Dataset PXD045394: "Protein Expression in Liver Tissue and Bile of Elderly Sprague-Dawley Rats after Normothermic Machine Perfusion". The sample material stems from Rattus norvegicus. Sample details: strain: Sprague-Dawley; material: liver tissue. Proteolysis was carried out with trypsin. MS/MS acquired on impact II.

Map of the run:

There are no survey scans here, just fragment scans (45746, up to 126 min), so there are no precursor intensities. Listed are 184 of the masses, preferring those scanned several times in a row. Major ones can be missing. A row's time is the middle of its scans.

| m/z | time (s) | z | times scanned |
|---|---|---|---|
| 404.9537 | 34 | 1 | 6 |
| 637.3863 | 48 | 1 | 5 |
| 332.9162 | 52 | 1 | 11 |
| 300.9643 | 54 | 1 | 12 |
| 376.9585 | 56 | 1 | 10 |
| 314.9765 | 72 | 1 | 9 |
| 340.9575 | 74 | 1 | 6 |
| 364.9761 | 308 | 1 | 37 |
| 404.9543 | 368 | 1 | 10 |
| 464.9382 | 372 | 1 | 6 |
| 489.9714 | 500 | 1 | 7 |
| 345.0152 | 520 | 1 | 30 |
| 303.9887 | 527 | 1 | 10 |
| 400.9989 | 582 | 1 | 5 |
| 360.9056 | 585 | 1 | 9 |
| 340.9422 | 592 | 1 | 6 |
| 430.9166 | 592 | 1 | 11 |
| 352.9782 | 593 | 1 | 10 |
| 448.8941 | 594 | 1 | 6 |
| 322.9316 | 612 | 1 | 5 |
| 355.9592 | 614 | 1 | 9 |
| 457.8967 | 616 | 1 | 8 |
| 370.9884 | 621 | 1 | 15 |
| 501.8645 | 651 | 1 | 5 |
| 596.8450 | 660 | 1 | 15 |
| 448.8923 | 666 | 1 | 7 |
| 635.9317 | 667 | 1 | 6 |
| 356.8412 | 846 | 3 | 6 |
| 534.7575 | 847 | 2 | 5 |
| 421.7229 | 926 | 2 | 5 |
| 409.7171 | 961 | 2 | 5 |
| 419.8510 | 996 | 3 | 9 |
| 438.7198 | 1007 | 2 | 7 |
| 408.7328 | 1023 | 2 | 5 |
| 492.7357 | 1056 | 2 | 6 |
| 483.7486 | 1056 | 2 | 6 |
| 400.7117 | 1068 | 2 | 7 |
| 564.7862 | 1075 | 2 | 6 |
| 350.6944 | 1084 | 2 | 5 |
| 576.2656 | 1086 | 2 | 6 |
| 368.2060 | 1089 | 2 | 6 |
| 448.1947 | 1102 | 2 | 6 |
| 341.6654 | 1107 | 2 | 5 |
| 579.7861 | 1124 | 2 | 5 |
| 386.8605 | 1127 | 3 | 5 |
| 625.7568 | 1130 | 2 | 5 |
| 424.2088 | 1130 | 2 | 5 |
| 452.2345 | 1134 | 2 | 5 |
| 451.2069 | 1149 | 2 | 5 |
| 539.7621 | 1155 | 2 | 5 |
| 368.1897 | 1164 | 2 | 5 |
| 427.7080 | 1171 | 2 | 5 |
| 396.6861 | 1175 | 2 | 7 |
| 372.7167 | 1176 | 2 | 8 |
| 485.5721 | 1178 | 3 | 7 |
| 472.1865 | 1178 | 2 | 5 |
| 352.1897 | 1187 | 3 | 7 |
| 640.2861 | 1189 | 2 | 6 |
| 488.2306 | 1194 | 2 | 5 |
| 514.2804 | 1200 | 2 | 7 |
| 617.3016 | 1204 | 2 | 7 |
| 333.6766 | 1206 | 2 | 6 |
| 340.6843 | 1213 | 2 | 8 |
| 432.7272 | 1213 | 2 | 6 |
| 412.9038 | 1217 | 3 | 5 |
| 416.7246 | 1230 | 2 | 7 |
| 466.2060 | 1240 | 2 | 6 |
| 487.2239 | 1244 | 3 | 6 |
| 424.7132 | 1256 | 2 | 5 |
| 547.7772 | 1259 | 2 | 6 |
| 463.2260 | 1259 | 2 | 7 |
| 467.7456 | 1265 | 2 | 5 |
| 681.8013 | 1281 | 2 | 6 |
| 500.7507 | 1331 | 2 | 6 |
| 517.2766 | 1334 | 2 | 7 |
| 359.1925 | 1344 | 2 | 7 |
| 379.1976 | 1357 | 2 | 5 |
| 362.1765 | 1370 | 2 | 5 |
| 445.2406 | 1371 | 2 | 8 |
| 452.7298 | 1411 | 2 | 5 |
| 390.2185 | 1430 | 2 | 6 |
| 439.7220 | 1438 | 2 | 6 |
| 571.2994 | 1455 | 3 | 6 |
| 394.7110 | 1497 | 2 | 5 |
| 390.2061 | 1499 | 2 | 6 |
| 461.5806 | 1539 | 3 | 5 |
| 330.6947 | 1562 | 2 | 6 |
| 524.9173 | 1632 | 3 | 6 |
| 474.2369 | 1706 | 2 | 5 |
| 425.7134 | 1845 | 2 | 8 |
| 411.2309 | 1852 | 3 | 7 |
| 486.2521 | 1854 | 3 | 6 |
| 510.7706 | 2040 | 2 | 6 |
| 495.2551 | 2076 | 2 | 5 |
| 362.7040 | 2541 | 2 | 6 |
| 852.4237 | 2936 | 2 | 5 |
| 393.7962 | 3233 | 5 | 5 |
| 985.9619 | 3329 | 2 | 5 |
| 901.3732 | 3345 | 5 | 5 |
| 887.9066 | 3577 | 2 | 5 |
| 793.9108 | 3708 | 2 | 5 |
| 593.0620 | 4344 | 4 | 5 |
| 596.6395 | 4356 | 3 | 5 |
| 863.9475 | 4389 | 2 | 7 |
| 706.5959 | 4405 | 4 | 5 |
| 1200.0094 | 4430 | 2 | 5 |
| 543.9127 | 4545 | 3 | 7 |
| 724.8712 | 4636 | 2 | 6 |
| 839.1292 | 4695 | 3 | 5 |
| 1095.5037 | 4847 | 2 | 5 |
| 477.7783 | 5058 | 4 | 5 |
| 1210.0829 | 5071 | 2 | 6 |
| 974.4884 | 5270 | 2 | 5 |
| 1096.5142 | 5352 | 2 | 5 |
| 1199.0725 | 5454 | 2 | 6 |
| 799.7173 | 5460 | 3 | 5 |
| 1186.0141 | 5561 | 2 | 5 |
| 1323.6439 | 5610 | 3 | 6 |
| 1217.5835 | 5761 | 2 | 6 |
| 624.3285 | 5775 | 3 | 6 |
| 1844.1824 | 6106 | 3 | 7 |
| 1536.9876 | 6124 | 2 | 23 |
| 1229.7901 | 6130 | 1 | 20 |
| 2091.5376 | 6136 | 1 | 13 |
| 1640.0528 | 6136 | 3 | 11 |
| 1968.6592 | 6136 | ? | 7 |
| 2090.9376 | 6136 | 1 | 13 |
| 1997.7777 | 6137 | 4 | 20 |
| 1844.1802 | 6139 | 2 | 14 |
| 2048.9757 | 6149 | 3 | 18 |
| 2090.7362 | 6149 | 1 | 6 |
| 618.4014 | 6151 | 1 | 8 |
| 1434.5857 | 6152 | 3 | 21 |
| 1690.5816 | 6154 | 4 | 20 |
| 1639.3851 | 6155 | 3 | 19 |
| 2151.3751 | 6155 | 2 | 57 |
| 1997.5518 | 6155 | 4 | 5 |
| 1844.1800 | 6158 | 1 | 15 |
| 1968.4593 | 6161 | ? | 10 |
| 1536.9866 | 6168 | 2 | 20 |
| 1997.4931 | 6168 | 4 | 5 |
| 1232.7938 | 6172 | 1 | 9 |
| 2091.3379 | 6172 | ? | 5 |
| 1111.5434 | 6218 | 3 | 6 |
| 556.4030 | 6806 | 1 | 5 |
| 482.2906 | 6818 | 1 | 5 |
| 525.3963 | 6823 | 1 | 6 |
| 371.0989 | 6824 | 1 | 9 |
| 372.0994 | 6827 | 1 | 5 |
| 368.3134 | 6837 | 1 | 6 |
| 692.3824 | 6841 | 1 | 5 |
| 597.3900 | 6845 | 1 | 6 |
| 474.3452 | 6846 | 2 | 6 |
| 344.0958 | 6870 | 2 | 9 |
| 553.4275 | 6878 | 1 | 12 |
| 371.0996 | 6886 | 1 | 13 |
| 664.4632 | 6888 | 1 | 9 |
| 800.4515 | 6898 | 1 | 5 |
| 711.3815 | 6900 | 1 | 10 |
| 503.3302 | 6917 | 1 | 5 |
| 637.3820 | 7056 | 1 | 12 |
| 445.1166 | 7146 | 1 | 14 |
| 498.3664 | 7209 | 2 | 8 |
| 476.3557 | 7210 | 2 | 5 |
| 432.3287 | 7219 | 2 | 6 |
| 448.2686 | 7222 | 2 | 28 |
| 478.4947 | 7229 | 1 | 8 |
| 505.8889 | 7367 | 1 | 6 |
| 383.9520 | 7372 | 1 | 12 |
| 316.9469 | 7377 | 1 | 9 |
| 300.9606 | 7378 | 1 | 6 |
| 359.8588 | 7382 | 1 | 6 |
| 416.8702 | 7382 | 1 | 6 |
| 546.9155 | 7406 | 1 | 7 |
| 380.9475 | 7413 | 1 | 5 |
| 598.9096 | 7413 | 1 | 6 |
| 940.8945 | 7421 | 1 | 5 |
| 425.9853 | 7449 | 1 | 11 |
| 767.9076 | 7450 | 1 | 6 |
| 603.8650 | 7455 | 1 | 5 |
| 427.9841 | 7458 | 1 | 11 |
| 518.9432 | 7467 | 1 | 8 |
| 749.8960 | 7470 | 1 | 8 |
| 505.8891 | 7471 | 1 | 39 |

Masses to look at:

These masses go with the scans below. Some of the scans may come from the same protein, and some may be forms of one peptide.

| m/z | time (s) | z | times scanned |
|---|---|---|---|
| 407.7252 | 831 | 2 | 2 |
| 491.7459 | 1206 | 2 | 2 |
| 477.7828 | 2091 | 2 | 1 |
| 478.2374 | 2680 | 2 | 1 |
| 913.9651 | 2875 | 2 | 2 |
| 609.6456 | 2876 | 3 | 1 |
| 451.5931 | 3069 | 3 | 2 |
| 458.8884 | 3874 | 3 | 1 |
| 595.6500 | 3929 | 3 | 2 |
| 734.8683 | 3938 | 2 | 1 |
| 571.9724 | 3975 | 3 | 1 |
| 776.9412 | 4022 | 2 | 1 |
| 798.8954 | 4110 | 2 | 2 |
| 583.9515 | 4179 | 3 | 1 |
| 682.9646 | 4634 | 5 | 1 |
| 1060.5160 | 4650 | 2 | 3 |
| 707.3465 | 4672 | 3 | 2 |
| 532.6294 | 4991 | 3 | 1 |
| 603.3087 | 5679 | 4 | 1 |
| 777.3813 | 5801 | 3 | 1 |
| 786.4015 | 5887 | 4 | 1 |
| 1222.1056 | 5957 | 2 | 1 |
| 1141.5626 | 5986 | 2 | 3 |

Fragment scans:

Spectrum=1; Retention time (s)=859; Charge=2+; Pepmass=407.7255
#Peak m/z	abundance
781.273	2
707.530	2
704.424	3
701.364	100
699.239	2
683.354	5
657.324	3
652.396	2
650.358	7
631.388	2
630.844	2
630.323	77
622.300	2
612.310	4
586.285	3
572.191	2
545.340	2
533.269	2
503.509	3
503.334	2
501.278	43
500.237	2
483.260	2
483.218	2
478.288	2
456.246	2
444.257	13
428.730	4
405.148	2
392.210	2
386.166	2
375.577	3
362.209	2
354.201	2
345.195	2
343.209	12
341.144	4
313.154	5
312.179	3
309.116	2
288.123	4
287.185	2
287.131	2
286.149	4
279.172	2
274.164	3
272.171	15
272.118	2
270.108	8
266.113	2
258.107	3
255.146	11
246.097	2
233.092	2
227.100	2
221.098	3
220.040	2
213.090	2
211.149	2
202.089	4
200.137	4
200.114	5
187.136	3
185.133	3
First choice: IAEGTAPR, 0.99
From: Cytosolic 10-formyltetrahydrofolate dehydrogenase (Aldh1l1, P28037)
Interpreted peaks: y(2) (272.171), y(3) (343.209), y(4) (444.257), y(5) (501.278), y(6) (630.323), y(7) (701.364), y(2)-NH3 (255.146), y(5)-H2O (483.260), y(6)-H2O (612.310), y(7)-H2O (683.354), int AEG (258.107)

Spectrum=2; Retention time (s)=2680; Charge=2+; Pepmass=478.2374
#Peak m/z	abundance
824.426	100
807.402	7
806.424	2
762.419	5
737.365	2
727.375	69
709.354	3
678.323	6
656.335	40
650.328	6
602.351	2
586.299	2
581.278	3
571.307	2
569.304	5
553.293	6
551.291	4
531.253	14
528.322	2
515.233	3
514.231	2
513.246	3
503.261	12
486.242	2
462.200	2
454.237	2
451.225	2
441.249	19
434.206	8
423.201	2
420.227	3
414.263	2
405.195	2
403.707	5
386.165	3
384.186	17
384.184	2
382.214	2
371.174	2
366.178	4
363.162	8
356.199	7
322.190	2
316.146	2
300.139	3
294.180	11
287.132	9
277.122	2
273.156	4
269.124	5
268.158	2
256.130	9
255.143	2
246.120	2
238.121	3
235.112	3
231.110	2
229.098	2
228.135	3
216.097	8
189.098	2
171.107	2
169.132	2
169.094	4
First choice: MPASQFFK, 0.99
From: Cytosolic 10-formyltetrahydrofolate dehydrogenase (Aldh1l1, P28037)
Interpreted peaks: y(2) (294.180), y(3) (441.249), y(4) (569.304), y(5) (656.335), y(6) (727.375), y(7) (824.426), b(2) (229.098), b(3) (300.139), b(5) (515.233), y(6)-H2O (709.354), y(7)-H2O (806.424), y(7)-NH3 (807.402), y(7)-H2O++ (403.707), int SQ (216.097), int PAS (256.130), int ASQ-H2O (269.124), int ASQ (287.132), int PASQ (384.186), int QFF (423.201), int PASQF (531.253), int PASQFF (678.323)

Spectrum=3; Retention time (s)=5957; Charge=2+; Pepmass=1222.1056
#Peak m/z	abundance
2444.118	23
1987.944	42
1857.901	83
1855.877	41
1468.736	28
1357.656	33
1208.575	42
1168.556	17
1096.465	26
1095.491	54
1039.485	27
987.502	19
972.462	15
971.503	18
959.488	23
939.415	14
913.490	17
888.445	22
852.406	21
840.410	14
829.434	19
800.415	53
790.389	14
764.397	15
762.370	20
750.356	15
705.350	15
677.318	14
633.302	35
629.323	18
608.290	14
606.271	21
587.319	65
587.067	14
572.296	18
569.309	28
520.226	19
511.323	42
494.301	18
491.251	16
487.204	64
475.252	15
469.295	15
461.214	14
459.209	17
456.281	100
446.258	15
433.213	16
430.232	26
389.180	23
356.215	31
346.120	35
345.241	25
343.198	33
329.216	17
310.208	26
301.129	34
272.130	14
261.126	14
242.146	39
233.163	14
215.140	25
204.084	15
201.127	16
First choice: LTLQMPYQLFIGGEFVDAEGSK, 0.90
From: Cytosolic 10-formyltetrahydrofolate dehydrogenase (Aldh1l1, P28037)
Interpreted peaks: y(5) (491.251), y(6) (606.271), y(7) (705.350), y(8) (852.406), y(11) (1095.491), y(12) (1208.575), y(14) (1468.736), y(18) (1987.944), b(2) (215.140), b(4) (456.281), b(5) (587.319), y(15)-NH3++ (790.389), b(3)-H2O (310.208), b(5)-H2O (569.309), b(7)-H2O (829.434), int TLQ (343.198), int PYQ (389.180)

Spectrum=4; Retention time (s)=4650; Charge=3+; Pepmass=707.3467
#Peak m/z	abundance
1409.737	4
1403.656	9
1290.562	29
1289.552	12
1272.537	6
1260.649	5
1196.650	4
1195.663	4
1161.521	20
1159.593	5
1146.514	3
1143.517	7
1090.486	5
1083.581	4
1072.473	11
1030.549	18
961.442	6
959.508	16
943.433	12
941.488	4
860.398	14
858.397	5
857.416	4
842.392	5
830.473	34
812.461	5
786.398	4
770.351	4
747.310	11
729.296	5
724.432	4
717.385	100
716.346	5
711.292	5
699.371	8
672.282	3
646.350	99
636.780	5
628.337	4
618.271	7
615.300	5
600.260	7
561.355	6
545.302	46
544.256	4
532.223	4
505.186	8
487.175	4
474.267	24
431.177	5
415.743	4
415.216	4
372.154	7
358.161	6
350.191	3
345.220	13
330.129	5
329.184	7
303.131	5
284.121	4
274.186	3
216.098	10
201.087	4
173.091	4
First choice: GSASSDLELTEAELATAEAVR, 0.99
From: Cytosolic 10-formyltetrahydrofolate dehydrogenase (Aldh1l1, P28037)
Interpreted peaks: y(2) (274.186), y(3) (345.220), y(4) (474.267), y(5) (545.302), y(6) (646.350), y(7) (717.385), y(8) (830.473), y(8)++ (415.743), y(9) (959.508), y(10) (1030.549), y(11) (1159.593), y(12) (1260.649), b(3) (216.098), b(4) (303.131), b(6) (505.186), b(7) (618.271), b(8) (747.310), b(9) (860.398), b(10) (961.442), b(11) (1090.486), b(12) (1161.521), b(13) (1290.562), b(14) (1403.656), y(6)-H2O (628.337), y(7)-H2O (699.371), y(7)-H2O++ (350.191), y(8)-H2O (812.461), y(9)-H2O (941.488), y(16)-NH3++ (857.416), b(5)-H2O (372.154), b(6)-H2O (487.175), b(7)-H2O (600.260), b(8)-H2O (729.296), b(9)-H2O (842.392), b(10)-H2O (943.433), b(11)-H2O (1072.473), b(12)-H2O (1143.517), b(13)-H2O (1272.537), int AT (173.091), int EA (201.087), int EAE (330.129), int DLE (358.161), int LTEA (415.216), int TEAE (431.177)

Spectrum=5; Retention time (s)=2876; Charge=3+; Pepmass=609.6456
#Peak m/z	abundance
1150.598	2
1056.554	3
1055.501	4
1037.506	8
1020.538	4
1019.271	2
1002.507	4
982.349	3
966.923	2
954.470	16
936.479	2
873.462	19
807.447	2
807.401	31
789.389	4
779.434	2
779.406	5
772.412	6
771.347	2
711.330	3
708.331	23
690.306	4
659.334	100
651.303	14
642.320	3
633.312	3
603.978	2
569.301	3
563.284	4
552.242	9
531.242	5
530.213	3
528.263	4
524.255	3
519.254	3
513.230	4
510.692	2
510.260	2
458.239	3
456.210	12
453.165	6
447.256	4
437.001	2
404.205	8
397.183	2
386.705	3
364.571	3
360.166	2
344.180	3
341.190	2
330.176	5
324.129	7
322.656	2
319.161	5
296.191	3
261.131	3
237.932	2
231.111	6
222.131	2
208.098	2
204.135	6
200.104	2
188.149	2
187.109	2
First choice: EGHEVVGVFTIPDKDGK, 0.98
From: Cytosolic 10-formyltetrahydrofolate dehydrogenase (Aldh1l1, P28037)
Interpreted peaks: y(2) (204.135), y(3) (319.161), y(4) (447.256), y(6) (659.334), y(6)++ (330.176), y(7) (772.412), y(8) (873.462), y(9) (1020.538), b(3) (324.129), b(4) (453.165), b(5) (552.242), b(6) (651.303), b(7) (708.331), b(8) (807.401), b(8)++ (404.205), b(9) (954.470), b(10) (1055.501), b(10)++ (528.263), y(2)-NH3 (187.109), y(6)-NH3 (642.320), y(9)-H2O (1002.507), b(8)-H2O (789.389), b(10)-H2O (1037.506), b(10)-H2O++ (519.254), b(11)-H2O (1150.598), a(8) (779.406), parent-NH3+++ (603.978), int PDKD (456.210), int PDKDG (513.230)

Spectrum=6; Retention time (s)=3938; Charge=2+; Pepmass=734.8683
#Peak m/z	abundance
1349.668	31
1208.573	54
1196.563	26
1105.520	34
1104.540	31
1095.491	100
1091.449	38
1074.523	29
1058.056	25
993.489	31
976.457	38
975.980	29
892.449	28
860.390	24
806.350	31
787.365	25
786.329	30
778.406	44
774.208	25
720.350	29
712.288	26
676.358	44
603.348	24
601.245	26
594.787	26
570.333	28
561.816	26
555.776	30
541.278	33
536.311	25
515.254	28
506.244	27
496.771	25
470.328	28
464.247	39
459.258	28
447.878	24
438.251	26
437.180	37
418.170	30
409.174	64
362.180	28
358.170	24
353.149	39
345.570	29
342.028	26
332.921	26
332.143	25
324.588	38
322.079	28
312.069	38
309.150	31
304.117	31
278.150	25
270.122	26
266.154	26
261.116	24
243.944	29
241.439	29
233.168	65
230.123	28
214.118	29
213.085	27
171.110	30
First choice: LFIGGEFVDAEGSK, 0.55
From: Cytosolic 10-formyltetrahydrofolate dehydrogenase (Aldh1l1, P28037), if the peptide is right
Interpreted peaks: y(11) (1095.491), y(12) (1208.573), a(2) (233.168)

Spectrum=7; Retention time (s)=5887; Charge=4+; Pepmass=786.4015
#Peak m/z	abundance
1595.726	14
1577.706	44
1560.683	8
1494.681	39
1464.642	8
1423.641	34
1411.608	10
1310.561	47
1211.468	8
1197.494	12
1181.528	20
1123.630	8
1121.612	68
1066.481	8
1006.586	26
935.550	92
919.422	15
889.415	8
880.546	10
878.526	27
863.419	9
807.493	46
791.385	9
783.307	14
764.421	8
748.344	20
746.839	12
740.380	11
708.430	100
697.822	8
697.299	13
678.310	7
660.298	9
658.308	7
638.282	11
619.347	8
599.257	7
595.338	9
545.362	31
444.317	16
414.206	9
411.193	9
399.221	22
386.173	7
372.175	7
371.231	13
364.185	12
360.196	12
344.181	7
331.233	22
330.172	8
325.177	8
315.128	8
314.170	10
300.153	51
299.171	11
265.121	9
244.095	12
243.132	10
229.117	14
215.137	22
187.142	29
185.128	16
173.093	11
First choice: LADVMEQHQEELATIEALDAGAVYTLALK, 0.99
From: Cytosolic 10-formyltetrahydrofolate dehydrogenase (Aldh1l1, P28037)
Interpreted peaks: y(3) (331.233), y(4) (444.317), y(5) (545.362), y(6) (708.430), y(7) (807.493), y(8) (878.526), y(9) (935.550), y(10) (1006.586), y(11) (1121.612), b(2) (185.128), b(3) (300.153), b(4) (399.221), b(10) (1181.528), b(11) (1310.561), b(12) (1423.641), b(13) (1494.681), b(14) (1595.726), b(16)++ (919.422), b(14)-H2O (1577.706), int TI-CO (187.142), int TI (215.137), int LD (229.117), int EL (243.132), int AGAV (299.171), int ELA (314.170), int DAGA (315.128), int TIE (344.181), int VYT (364.185), int EEL (372.175)

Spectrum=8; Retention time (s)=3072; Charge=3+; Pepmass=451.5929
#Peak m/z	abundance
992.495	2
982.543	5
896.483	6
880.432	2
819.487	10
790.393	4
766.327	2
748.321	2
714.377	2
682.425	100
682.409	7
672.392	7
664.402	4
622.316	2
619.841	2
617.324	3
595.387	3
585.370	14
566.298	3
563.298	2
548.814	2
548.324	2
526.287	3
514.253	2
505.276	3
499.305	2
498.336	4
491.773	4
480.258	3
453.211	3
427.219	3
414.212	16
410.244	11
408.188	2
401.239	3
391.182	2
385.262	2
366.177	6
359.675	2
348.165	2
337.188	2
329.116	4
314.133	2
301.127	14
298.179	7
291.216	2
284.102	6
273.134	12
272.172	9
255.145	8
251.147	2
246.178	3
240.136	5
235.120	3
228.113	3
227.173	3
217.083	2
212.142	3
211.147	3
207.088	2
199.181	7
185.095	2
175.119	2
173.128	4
First choice: GSIIYHPSLLPR, 0.99
From: Cytosolic 10-formyltetrahydrofolate dehydrogenase (Aldh1l1, P28037)
Interpreted peaks: y(1) (175.119), y(2) (272.172), y(3) (385.262), y(4) (498.336), y(5) (585.370), y(6) (682.425), y(7) (819.487), y(7)++ (410.244), y(8) (982.543), y(8)++ (491.773), y(9)++ (548.324), y(2)-NH3 (255.145), y(6)-H2O (664.402), y(7)-H2O++ (401.239), b(3)-H2O (240.136), int II-CO (199.181), int II (227.173), int HP (235.120), int YH-CO (273.134), int YH (301.127), int IYH (414.212)

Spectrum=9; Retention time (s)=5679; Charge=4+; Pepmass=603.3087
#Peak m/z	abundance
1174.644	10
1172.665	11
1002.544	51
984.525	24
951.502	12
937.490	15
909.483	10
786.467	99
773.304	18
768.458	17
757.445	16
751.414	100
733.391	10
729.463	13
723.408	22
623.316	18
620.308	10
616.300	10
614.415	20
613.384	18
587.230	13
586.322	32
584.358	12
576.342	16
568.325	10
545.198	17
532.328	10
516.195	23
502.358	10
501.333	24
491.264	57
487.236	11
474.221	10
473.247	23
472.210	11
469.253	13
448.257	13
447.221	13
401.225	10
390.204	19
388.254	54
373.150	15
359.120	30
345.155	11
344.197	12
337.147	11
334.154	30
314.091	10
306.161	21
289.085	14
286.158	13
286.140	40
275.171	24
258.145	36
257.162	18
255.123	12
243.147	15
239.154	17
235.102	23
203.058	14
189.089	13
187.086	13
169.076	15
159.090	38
First choice: KGGFTIFWADDGLDTGDLLLQK, 0.99
From: Cytosolic 10-formyltetrahydrofolate dehydrogenase (Aldh1l1, P28037)
Interpreted peaks: y(2) (275.171), y(3) (388.254), y(4) (501.333), y(5) (614.415), y(6) (729.463), y(7) (786.467), y(9) (1002.544), y(11) (1172.665), b(3) (243.147), b(5) (491.264), b(7) (751.414), b(8) (937.490), b(8)++ (469.253), y(2)-H2O (257.162), y(2)-NH3 (258.145), y(7)-H2O (768.458), y(9)-H2O (984.525), y(17)-H2O++ (951.502), b(5)-H2O (473.247), b(7)-H2O (733.391), int DGL (286.140), int FW-CO (306.161), int FW (334.154), int ADDG (359.120), int WAD (373.150), immonium W (159.090)

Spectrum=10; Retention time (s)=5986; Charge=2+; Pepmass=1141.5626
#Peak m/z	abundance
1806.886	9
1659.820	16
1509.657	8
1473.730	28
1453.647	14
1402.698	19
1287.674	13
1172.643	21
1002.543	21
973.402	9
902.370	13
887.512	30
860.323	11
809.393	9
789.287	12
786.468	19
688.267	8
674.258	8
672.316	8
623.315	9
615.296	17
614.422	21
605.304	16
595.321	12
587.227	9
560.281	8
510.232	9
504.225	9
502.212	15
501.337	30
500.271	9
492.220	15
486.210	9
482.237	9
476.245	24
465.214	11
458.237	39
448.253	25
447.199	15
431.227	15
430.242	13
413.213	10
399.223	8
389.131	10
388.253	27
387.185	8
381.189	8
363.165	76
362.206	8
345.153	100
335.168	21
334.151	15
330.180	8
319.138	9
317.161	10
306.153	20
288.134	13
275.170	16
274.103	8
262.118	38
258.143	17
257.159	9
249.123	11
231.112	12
Relative to scan 9, this peptide measures about 128.10 Da lighter. Recurring here: that scan's y(2), y(3), y(4), y(5), y(7), y(9) and y(11). Shifted by that mass: scan 9's b(5) to 363.165 (b(4) here), b(7) to 623.315 (b(6) here), b(8) to 809.393 (b(7) here).
First choice: GGFTIFWADDGLDTGDLLLQK, 0.99
From: Cytosolic 10-formyltetrahydrofolate dehydrogenase (Aldh1l1, P28037)
Interpreted peaks: y(2) (275.170), y(3) (388.253), y(4) (501.337), y(5) (614.422), y(7) (786.468), y(8) (887.512), y(9) (1002.543), y(11) (1172.643), y(12) (1287.674), y(13) (1402.698), y(14) (1473.730), y(15) (1659.820), y(16) (1806.886), b(3) (262.118), b(4) (363.165), b(5) (476.245), b(6) (623.315), b(7) (809.393), y(2)-H2O (257.159), y(2)-NH3 (258.143), b(4)-H2O (345.153), b(5)-H2O (458.237), b(6)-H2O (605.304), a(4) (335.168), a(5) (448.253), a(6) (595.321), int FT-H2O (231.112), int FT (249.123), int DTG (274.103), int FW (334.151), int FTI (362.206), int GLDT (387.185), int DTGD (389.131), int GDLL (399.223)

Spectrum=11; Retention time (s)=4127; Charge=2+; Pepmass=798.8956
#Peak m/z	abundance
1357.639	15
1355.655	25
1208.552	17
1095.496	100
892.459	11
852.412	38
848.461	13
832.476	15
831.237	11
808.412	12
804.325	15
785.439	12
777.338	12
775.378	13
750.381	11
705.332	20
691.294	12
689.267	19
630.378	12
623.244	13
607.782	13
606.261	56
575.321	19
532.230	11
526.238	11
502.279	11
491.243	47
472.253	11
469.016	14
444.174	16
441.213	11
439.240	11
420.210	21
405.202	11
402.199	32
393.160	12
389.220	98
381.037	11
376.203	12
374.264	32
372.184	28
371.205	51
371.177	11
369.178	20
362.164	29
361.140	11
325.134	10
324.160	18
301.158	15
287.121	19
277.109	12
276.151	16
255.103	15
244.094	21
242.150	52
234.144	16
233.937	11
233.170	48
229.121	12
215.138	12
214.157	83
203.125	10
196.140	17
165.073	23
Against scan 3, this peptide measures about 846.42 Da lighter. Shared peaks include scan 3's y(5), y(8) and y(11).
First choice: QLFIGGEFVDAEGSK, 0.99
From: Cytosolic 10-formyltetrahydrofolate dehydrogenase (Aldh1l1, P28037)
Interpreted peaks: y(2) (234.144), y(4) (420.210), y(5) (491.243), y(7) (705.332), y(8) (852.412), y(11) (1095.496), y(13) (1355.655), b(2) (242.150), b(3) (389.220), b(8) (892.459), y(4)-H2O (402.199), b(3)-H2O (371.205), a(2) (214.157), int GGE (244.094)

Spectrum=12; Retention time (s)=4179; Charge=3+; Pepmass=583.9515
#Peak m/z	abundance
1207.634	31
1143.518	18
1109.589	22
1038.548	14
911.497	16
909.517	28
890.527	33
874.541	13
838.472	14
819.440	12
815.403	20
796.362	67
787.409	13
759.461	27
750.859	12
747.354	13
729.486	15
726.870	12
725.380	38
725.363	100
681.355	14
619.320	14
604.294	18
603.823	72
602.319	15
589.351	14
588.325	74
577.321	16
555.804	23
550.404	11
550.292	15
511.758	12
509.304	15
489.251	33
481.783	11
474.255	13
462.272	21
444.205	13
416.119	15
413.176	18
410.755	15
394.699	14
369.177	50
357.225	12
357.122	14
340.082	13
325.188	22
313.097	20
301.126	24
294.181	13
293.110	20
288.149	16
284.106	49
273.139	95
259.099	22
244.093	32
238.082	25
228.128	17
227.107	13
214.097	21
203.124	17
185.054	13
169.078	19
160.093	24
First choice: NWDQPAEAIHNWIR, 0.99
From: Cytosolic 10-formyltetrahydrofolate dehydrogenase (Aldh1l1, P28037)
Interpreted peaks: y(4) (588.325), y(5) (725.380), y(6) (838.472), y(7) (909.517), y(8) (1038.548), y(9) (1109.589), y(10)++ (603.823), y(12)++ (725.363), b(2) (301.126), b(2)-NH3 (284.106), a(2) (273.139), int PAEA (369.177), int PAEAIH (619.320)

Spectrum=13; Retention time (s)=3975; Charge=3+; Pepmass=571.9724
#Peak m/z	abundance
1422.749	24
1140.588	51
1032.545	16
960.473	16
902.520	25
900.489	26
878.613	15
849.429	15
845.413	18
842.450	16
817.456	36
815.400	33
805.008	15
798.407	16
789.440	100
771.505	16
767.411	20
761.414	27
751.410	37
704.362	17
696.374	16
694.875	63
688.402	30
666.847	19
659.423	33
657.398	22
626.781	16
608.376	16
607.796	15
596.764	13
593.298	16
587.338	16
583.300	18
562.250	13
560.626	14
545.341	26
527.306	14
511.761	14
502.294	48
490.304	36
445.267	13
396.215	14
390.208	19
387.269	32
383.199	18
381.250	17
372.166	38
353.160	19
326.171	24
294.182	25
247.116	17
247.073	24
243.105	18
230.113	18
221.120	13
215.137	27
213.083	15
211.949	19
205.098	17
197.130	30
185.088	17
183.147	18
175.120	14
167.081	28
First choice: DPLGLEAEKDGVPVFK, 0.99
From: Cytosolic 10-formyltetrahydrofolate dehydrogenase (Aldh1l1, P28037)
Interpreted peaks: y(2) (294.182), y(3)++ (197.130), y(4) (490.304), y(7) (761.414), y(8)++ (445.267), y(13)++ (694.875), y(14)++ (751.410), b(2) (213.083), b(3) (326.171), b(4) (383.199)

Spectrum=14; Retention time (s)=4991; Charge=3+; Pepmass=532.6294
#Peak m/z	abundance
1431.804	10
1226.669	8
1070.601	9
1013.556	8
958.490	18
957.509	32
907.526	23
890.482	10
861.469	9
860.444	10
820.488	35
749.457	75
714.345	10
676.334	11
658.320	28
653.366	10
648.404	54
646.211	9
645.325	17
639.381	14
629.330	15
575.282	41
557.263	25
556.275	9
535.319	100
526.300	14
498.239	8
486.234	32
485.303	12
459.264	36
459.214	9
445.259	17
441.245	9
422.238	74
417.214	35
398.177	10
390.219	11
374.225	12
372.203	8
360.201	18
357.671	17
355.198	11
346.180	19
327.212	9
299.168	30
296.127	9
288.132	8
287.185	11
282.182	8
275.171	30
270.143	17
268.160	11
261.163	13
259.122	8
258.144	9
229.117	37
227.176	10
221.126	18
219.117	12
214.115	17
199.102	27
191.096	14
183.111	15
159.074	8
First choice: [Carbamyl]-GVVNILPGSGSLVGQR, 0.40
From: Cytosolic 10-formyltetrahydrofolate dehydrogenase (Aldh1l1, P28037), if the peptide is right
Interpreted peaks: y(3) (360.201), y(4) (459.264), y(9) (860.444), y(10) (957.509), y(11) (1070.601), b(3) (299.168), b(5) (526.300), b(6) (639.381)

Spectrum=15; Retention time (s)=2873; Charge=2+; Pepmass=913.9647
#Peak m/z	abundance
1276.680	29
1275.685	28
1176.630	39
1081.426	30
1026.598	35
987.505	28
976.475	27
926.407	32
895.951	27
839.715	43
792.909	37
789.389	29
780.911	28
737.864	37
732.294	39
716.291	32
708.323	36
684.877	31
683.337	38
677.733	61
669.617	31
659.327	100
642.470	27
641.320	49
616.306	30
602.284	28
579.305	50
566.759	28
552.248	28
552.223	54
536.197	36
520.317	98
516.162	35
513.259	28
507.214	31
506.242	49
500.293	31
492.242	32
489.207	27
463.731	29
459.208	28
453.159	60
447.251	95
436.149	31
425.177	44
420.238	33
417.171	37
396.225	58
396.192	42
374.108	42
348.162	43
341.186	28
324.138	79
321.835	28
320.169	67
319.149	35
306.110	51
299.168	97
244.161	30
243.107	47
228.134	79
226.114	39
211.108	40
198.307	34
The same neutral mass as scan 5, in a different charge state and at about the same time. Recurring here: that scan's b(5), b(7), y(4) and y(6).
First choice: EGHEVVGVFTIPDKDGK, 0.90
From: Cytosolic 10-formyltetrahydrofolate dehydrogenase (Aldh1l1, P28037)
Interpreted peaks: y(4) (447.251), y(6) (659.327), y(11) (1176.630), y(12) (1275.685), b(5) (552.248), b(7) (708.323), y(6)-H2O (641.320), b(8)-H2O (789.389), y(12) 13C (1276.680)

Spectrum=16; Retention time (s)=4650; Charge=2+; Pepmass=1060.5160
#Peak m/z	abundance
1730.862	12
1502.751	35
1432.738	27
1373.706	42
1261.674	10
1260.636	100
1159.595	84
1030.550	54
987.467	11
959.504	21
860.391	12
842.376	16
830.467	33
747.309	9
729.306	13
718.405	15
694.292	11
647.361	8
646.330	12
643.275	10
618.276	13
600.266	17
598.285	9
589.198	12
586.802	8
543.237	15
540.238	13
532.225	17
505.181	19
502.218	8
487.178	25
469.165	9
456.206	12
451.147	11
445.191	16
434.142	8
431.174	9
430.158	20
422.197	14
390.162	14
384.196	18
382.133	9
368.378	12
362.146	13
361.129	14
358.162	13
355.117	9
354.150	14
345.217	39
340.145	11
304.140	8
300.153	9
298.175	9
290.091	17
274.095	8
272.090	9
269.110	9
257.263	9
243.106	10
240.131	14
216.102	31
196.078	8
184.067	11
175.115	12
The same neutral mass as scan 4, at another charge and at about the same time. The peaks in common include scan 4's b(8), b(9), y(3), y(8), y(9), y(10), y(11) and y(12).
First choice: GSASSDLELTEAELATAEAVR, 0.99
From: Cytosolic 10-formyltetrahydrofolate dehydrogenase (Aldh1l1, P28037)
Interpreted peaks: y(1) (175.115), y(3) (345.217), y(8) (830.467), y(9) (959.504), y(10) (1030.550), y(11) (1159.595), y(12) (1260.636), y(13) (1373.706), y(14) (1502.751), y(16) (1730.862), b(3) (216.102), b(5) (390.162), b(6) (505.181), b(7) (618.276), b(8) (747.309), b(9) (860.391), b(6)-H2O (487.178), b(7)-H2O (600.266), b(8)-H2O (729.306), b(9)-H2O (842.376), int EAV (300.153), int ASSD (361.129), int TEAE (431.174), int SDLE (445.191)

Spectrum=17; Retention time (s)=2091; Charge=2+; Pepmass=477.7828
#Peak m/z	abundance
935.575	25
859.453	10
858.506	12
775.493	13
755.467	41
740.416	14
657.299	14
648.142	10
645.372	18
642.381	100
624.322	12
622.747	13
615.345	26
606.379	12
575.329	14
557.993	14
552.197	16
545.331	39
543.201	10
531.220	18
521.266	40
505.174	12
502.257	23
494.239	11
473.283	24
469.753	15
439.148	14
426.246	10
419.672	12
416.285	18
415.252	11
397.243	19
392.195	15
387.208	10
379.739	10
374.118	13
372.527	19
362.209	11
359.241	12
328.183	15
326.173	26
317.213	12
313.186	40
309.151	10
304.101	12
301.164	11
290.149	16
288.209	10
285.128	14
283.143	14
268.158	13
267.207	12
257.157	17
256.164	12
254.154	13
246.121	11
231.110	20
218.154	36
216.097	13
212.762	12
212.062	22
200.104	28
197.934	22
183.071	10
First choice: QALPEVVAK, 0.99
From: Cytosolic 10-formyltetrahydrofolate dehydrogenase (Aldh1l1, P28037)
Interpreted peaks: y(2) (218.154), y(3) (317.213), y(4) (416.285), y(5) (545.331), y(6) (642.381), y(7) (755.467), b(2) (200.104), b(3) (313.186), b(5)-H2O (521.266), int PEV (326.173)

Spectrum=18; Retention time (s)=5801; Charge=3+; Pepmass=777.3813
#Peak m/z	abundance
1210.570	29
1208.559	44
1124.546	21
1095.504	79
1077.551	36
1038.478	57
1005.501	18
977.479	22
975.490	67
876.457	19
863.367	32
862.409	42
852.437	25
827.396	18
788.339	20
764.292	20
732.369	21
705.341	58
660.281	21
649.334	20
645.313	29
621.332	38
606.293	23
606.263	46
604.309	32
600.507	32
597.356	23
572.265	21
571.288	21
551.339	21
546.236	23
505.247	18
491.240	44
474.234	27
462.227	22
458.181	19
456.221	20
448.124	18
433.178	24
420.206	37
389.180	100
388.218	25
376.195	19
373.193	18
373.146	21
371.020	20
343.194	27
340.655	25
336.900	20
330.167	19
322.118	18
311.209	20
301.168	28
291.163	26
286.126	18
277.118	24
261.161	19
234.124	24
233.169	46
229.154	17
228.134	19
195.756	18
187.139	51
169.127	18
Relative to scan 3, the neutral mass is about 113.07 Da lighter. Recurring here: scan 3's y(5), y(6), y(7), y(11) and y(12). Shifted by that mass: that scan's b(5) to 474.234 (b(4) here).
First choice: TLQMPYQLFIGGEFVDAEGSK, 0.99
From: Cytosolic 10-formyltetrahydrofolate dehydrogenase (Aldh1l1, P28037)
Interpreted peaks: y(3) (291.163), y(4) (420.206), y(5) (491.240), y(6) (606.263), y(7) (705.341), y(10) (1038.478), y(11) (1095.504), y(12) (1208.559), b(3) (343.194), b(4) (474.234), b(5) (571.288), b(7) (862.409), b(8) (975.490), b(4)-H2O (456.221), a(2) (187.139), int IGG (228.134), int PYQ (389.180), int PYQLF (649.334)

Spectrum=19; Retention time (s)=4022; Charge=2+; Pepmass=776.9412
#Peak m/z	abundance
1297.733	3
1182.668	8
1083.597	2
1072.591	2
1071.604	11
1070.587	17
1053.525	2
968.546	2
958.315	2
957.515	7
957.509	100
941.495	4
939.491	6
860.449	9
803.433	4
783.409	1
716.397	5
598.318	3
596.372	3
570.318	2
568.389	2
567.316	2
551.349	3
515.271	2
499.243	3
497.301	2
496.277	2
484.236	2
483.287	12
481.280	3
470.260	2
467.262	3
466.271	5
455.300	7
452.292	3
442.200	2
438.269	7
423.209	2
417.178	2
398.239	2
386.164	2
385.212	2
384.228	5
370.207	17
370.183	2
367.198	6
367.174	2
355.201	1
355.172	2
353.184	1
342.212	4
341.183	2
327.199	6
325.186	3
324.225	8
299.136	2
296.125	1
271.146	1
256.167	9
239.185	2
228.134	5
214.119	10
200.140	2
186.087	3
First choice: GVVNILPGSGSLVGQR, 0.90
From: Cytosolic 10-formyltetrahydrofolate dehydrogenase (Aldh1l1, P28037)
Interpreted peaks: y(7) (716.397), y(8) (803.433), y(9) (860.449), y(10) (957.509), y(11) (1070.587), y(13) (1297.733), b(3) (256.167), b(4) (370.207), b(5) (483.287), b(6) (596.372), y(10)-H2O (939.491), y(10)-H2O++ (470.260), b(4)-NH3 (353.184), b(5)-NH3 (466.271), a(4) (342.212), int GQ (186.087), int NI-CO (200.140), int VN (214.119), int NI (228.134), int PGSG (299.136), int ILP (324.225), int VNI (327.199), int PGSGS (386.164), int LVGQ (398.239), int NILP (438.269)

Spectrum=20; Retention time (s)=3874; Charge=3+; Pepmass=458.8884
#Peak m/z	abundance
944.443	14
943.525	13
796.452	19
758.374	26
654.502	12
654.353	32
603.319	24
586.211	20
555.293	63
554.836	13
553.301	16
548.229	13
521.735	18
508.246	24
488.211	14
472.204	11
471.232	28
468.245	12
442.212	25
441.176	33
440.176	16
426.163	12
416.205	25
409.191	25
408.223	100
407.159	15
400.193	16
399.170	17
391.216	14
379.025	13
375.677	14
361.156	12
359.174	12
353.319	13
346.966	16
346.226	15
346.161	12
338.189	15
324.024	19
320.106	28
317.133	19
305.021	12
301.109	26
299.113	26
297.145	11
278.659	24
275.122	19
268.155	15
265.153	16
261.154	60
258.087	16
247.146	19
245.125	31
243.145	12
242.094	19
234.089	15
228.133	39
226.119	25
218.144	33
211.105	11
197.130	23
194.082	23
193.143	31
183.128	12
First choice: VQMGMSSVFFNK, 0.99
From: Cytosolic 10-formyltetrahydrofolate dehydrogenase (Aldh1l1, P28037)
Interpreted peaks: y(2) (261.154), y(3) (408.223), y(4) (555.293), y(5) (654.353), b(2) (228.133), b(3) (359.174), y(2)-H2O (243.145), y(8)-H2O++ (471.232), b(2)-NH3 (211.105), b(4)-NH3 (399.170), int MGM (320.106)

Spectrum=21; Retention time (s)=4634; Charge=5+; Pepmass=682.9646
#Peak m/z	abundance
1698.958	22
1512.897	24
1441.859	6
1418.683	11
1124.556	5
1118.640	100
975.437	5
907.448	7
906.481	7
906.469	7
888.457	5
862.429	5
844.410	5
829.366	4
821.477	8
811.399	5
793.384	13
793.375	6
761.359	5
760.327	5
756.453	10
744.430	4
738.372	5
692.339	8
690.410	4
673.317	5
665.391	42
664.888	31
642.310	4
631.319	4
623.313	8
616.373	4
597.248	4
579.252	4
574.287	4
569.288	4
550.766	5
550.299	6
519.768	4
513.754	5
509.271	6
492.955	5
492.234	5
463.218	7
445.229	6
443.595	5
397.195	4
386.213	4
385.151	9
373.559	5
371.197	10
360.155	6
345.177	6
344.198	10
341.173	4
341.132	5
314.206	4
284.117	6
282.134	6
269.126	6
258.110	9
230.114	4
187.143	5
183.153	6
First choice: LTFFNSTLNTSGLSTQGEALPIPGAHRPGVVTK, 0.90
From: Cytosolic 10-formyltetrahydrofolate dehydrogenase (Aldh1l1, P28037)
Interpreted peaks: y(11) (1118.640), y(11)+++ (373.559), y(12)++ (616.373), y(13)++ (664.888), y(13)+++ (443.595), y(14) (1441.859), y(15) (1512.897), y(16)++ (821.477), y(17) (1698.958), b(4) (509.271), b(5) (623.313), b(7) (811.399), b(3)-H2O (344.198), b(6)-H2O (692.339), b(7)-H2O (793.384), b(8)-H2O (906.469), b(8)-NH3 (907.448), a(2) (187.143), int TQ (230.114), int GEA (258.110), int SGLS (345.177), y(13)++ 13C (665.391)

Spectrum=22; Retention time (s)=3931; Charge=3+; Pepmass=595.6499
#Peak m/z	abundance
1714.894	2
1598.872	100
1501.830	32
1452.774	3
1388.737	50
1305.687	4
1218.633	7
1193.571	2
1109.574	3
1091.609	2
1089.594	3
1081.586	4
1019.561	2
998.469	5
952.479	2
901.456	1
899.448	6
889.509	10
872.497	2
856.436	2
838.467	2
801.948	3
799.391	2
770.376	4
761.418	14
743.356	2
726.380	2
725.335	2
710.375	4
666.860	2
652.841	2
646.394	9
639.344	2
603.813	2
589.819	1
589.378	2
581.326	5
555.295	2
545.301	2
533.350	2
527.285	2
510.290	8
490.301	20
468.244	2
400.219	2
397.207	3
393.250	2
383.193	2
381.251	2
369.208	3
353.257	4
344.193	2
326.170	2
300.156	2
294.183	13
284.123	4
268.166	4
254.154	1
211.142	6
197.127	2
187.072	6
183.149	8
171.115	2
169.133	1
Against scan 13, this peptide measures about 71.03 Da heavier. Recurring here: scan 13's y(2), y(3)++, y(4) and y(7). Moved by the same mass: that scan's b(2) to 284.123 (b(3) here), b(3) to 397.207 (b(4) here).
First choice: ADPLGLEAEKDGVPVFK, 0.99
From: Cytosolic 10-formyltetrahydrofolate dehydrogenase (Aldh1l1, P28037)
Interpreted peaks: y(2) (294.183), y(3) (393.250), y(3)++ (197.127), y(4) (490.301), y(5) (589.378), y(6) (646.394), y(7) (761.418), y(8) (889.509), y(10) (1089.594), y(10)++ (545.301), y(11) (1218.633), y(13) (1388.737), y(14) (1501.830), y(15) (1598.872), b(2) (187.072), b(3) (284.123), b(4) (397.207), y(8)-NH3 (872.497), int PL-CO (183.149), int PL (211.142), int PLG (268.166), int GLE (300.156), int DPL (326.170), int PLGL (381.251), int DPLG (383.193), int KDGV (400.219), int PLGLE (510.290), int PLGLEA (581.326)

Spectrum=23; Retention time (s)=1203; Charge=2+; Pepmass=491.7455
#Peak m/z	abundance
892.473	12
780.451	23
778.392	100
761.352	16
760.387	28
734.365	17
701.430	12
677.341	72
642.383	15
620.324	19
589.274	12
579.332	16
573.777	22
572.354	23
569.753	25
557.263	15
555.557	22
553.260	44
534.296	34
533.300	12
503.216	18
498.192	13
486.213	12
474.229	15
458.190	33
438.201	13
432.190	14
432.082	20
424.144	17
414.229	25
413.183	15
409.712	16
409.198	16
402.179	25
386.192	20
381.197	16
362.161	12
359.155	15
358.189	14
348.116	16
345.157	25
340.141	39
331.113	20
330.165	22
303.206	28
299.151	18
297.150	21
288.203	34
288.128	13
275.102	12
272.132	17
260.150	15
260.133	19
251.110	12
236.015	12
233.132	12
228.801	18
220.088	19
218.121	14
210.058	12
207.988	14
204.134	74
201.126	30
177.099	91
First choice: GFTGSTEVGK, 0.99
From: Cytosolic 10-formyltetrahydrofolate dehydrogenase (Aldh1l1, P28037)
Interpreted peaks: y(2) (204.134), y(3) (303.206), y(5) (533.300), y(6) (620.324), y(7) (677.341), y(8) (778.392), y(4)-H2O (414.229), y(8)-H2O (760.387), b(4)-H2O (345.157), b(5)-H2O (432.190), b(8)-H2O (761.352), a(2) (177.099), int TEV (330.165)

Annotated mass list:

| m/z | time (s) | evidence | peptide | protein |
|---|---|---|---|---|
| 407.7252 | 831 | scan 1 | IAEGTAPR | Aldh1l1 |
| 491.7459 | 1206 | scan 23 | GFTGSTEVGK | Aldh1l1 |
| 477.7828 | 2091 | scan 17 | QALPEVVAK | Aldh1l1 |
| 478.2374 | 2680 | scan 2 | MPASQFFK | Aldh1l1 |
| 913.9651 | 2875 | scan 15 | EGHEVVGVFTIPDKDGK | Aldh1l1 |
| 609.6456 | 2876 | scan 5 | EGHEVVGVFTIPDKDGK | Aldh1l1 |
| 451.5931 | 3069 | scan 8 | GSIIYHPSLLPR | Aldh1l1 |
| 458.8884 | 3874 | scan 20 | VQMGMSSVFFNK | Aldh1l1 |
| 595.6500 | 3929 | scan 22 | ADPLGLEAEKDGVPVFK | Aldh1l1 |
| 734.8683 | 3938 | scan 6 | LFIGGEFVDAEGSK (uncertain) | Aldh1l1, if the peptide is right |
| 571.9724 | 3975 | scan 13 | DPLGLEAEKDGVPVFK | Aldh1l1 |
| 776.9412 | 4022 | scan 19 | GVVNILPGSGSLVGQR | Aldh1l1 |
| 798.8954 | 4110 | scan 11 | QLFIGGEFVDAEGSK | Aldh1l1 |
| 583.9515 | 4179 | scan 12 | NWDQPAEAIHNWIR | Aldh1l1 |
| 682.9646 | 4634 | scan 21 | LTFFNSTLNTSGLSTQGEALPIPGAHRPGVVTK | Aldh1l1 |
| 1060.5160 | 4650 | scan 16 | GSASSDLELTEAELATAEAVR | Aldh1l1 |
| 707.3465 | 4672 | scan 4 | GSASSDLELTEAELATAEAVR | Aldh1l1 |
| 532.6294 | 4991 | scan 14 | [Carbamyl]-GVVNILPGSGSLVGQR (only a guess) | Aldh1l1, if the peptide is right |
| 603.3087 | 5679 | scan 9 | KGGFTIFWADDGLDTGDLLLQK | Aldh1l1 |
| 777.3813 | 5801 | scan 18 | TLQMPYQLFIGGEFVDAEGSK | Aldh1l1 |
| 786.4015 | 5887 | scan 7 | LADVMEQHQEELATIEALDAGAVYTLALK | Aldh1l1 |
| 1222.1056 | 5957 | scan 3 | LTLQMPYQLFIGGEFVDAEGSK | Aldh1l1 |
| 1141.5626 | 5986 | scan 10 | GGFTIFWADDGLDTGDLLLQK | Aldh1l1 |

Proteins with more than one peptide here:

- Scans 1, 2, 3, 4, 5, 7, 8, 9, 10, 11, 12, 13, 15, 16, 17, 18, 19, 20, 21, 22 and 23: 19 peptides of Cytosolic 10-formyltetrahydrofolate dehydrogenase (Aldh1l1, P28037). These scans cover residues 22-55, 64-72, 101-112, 129-150, 183-190, 212-225, 242-274, 300-328, 416-437, 492-520, 621-636, 647-656 and 692-703 of its 902 residues. Scans 6 and 14 may belong here too.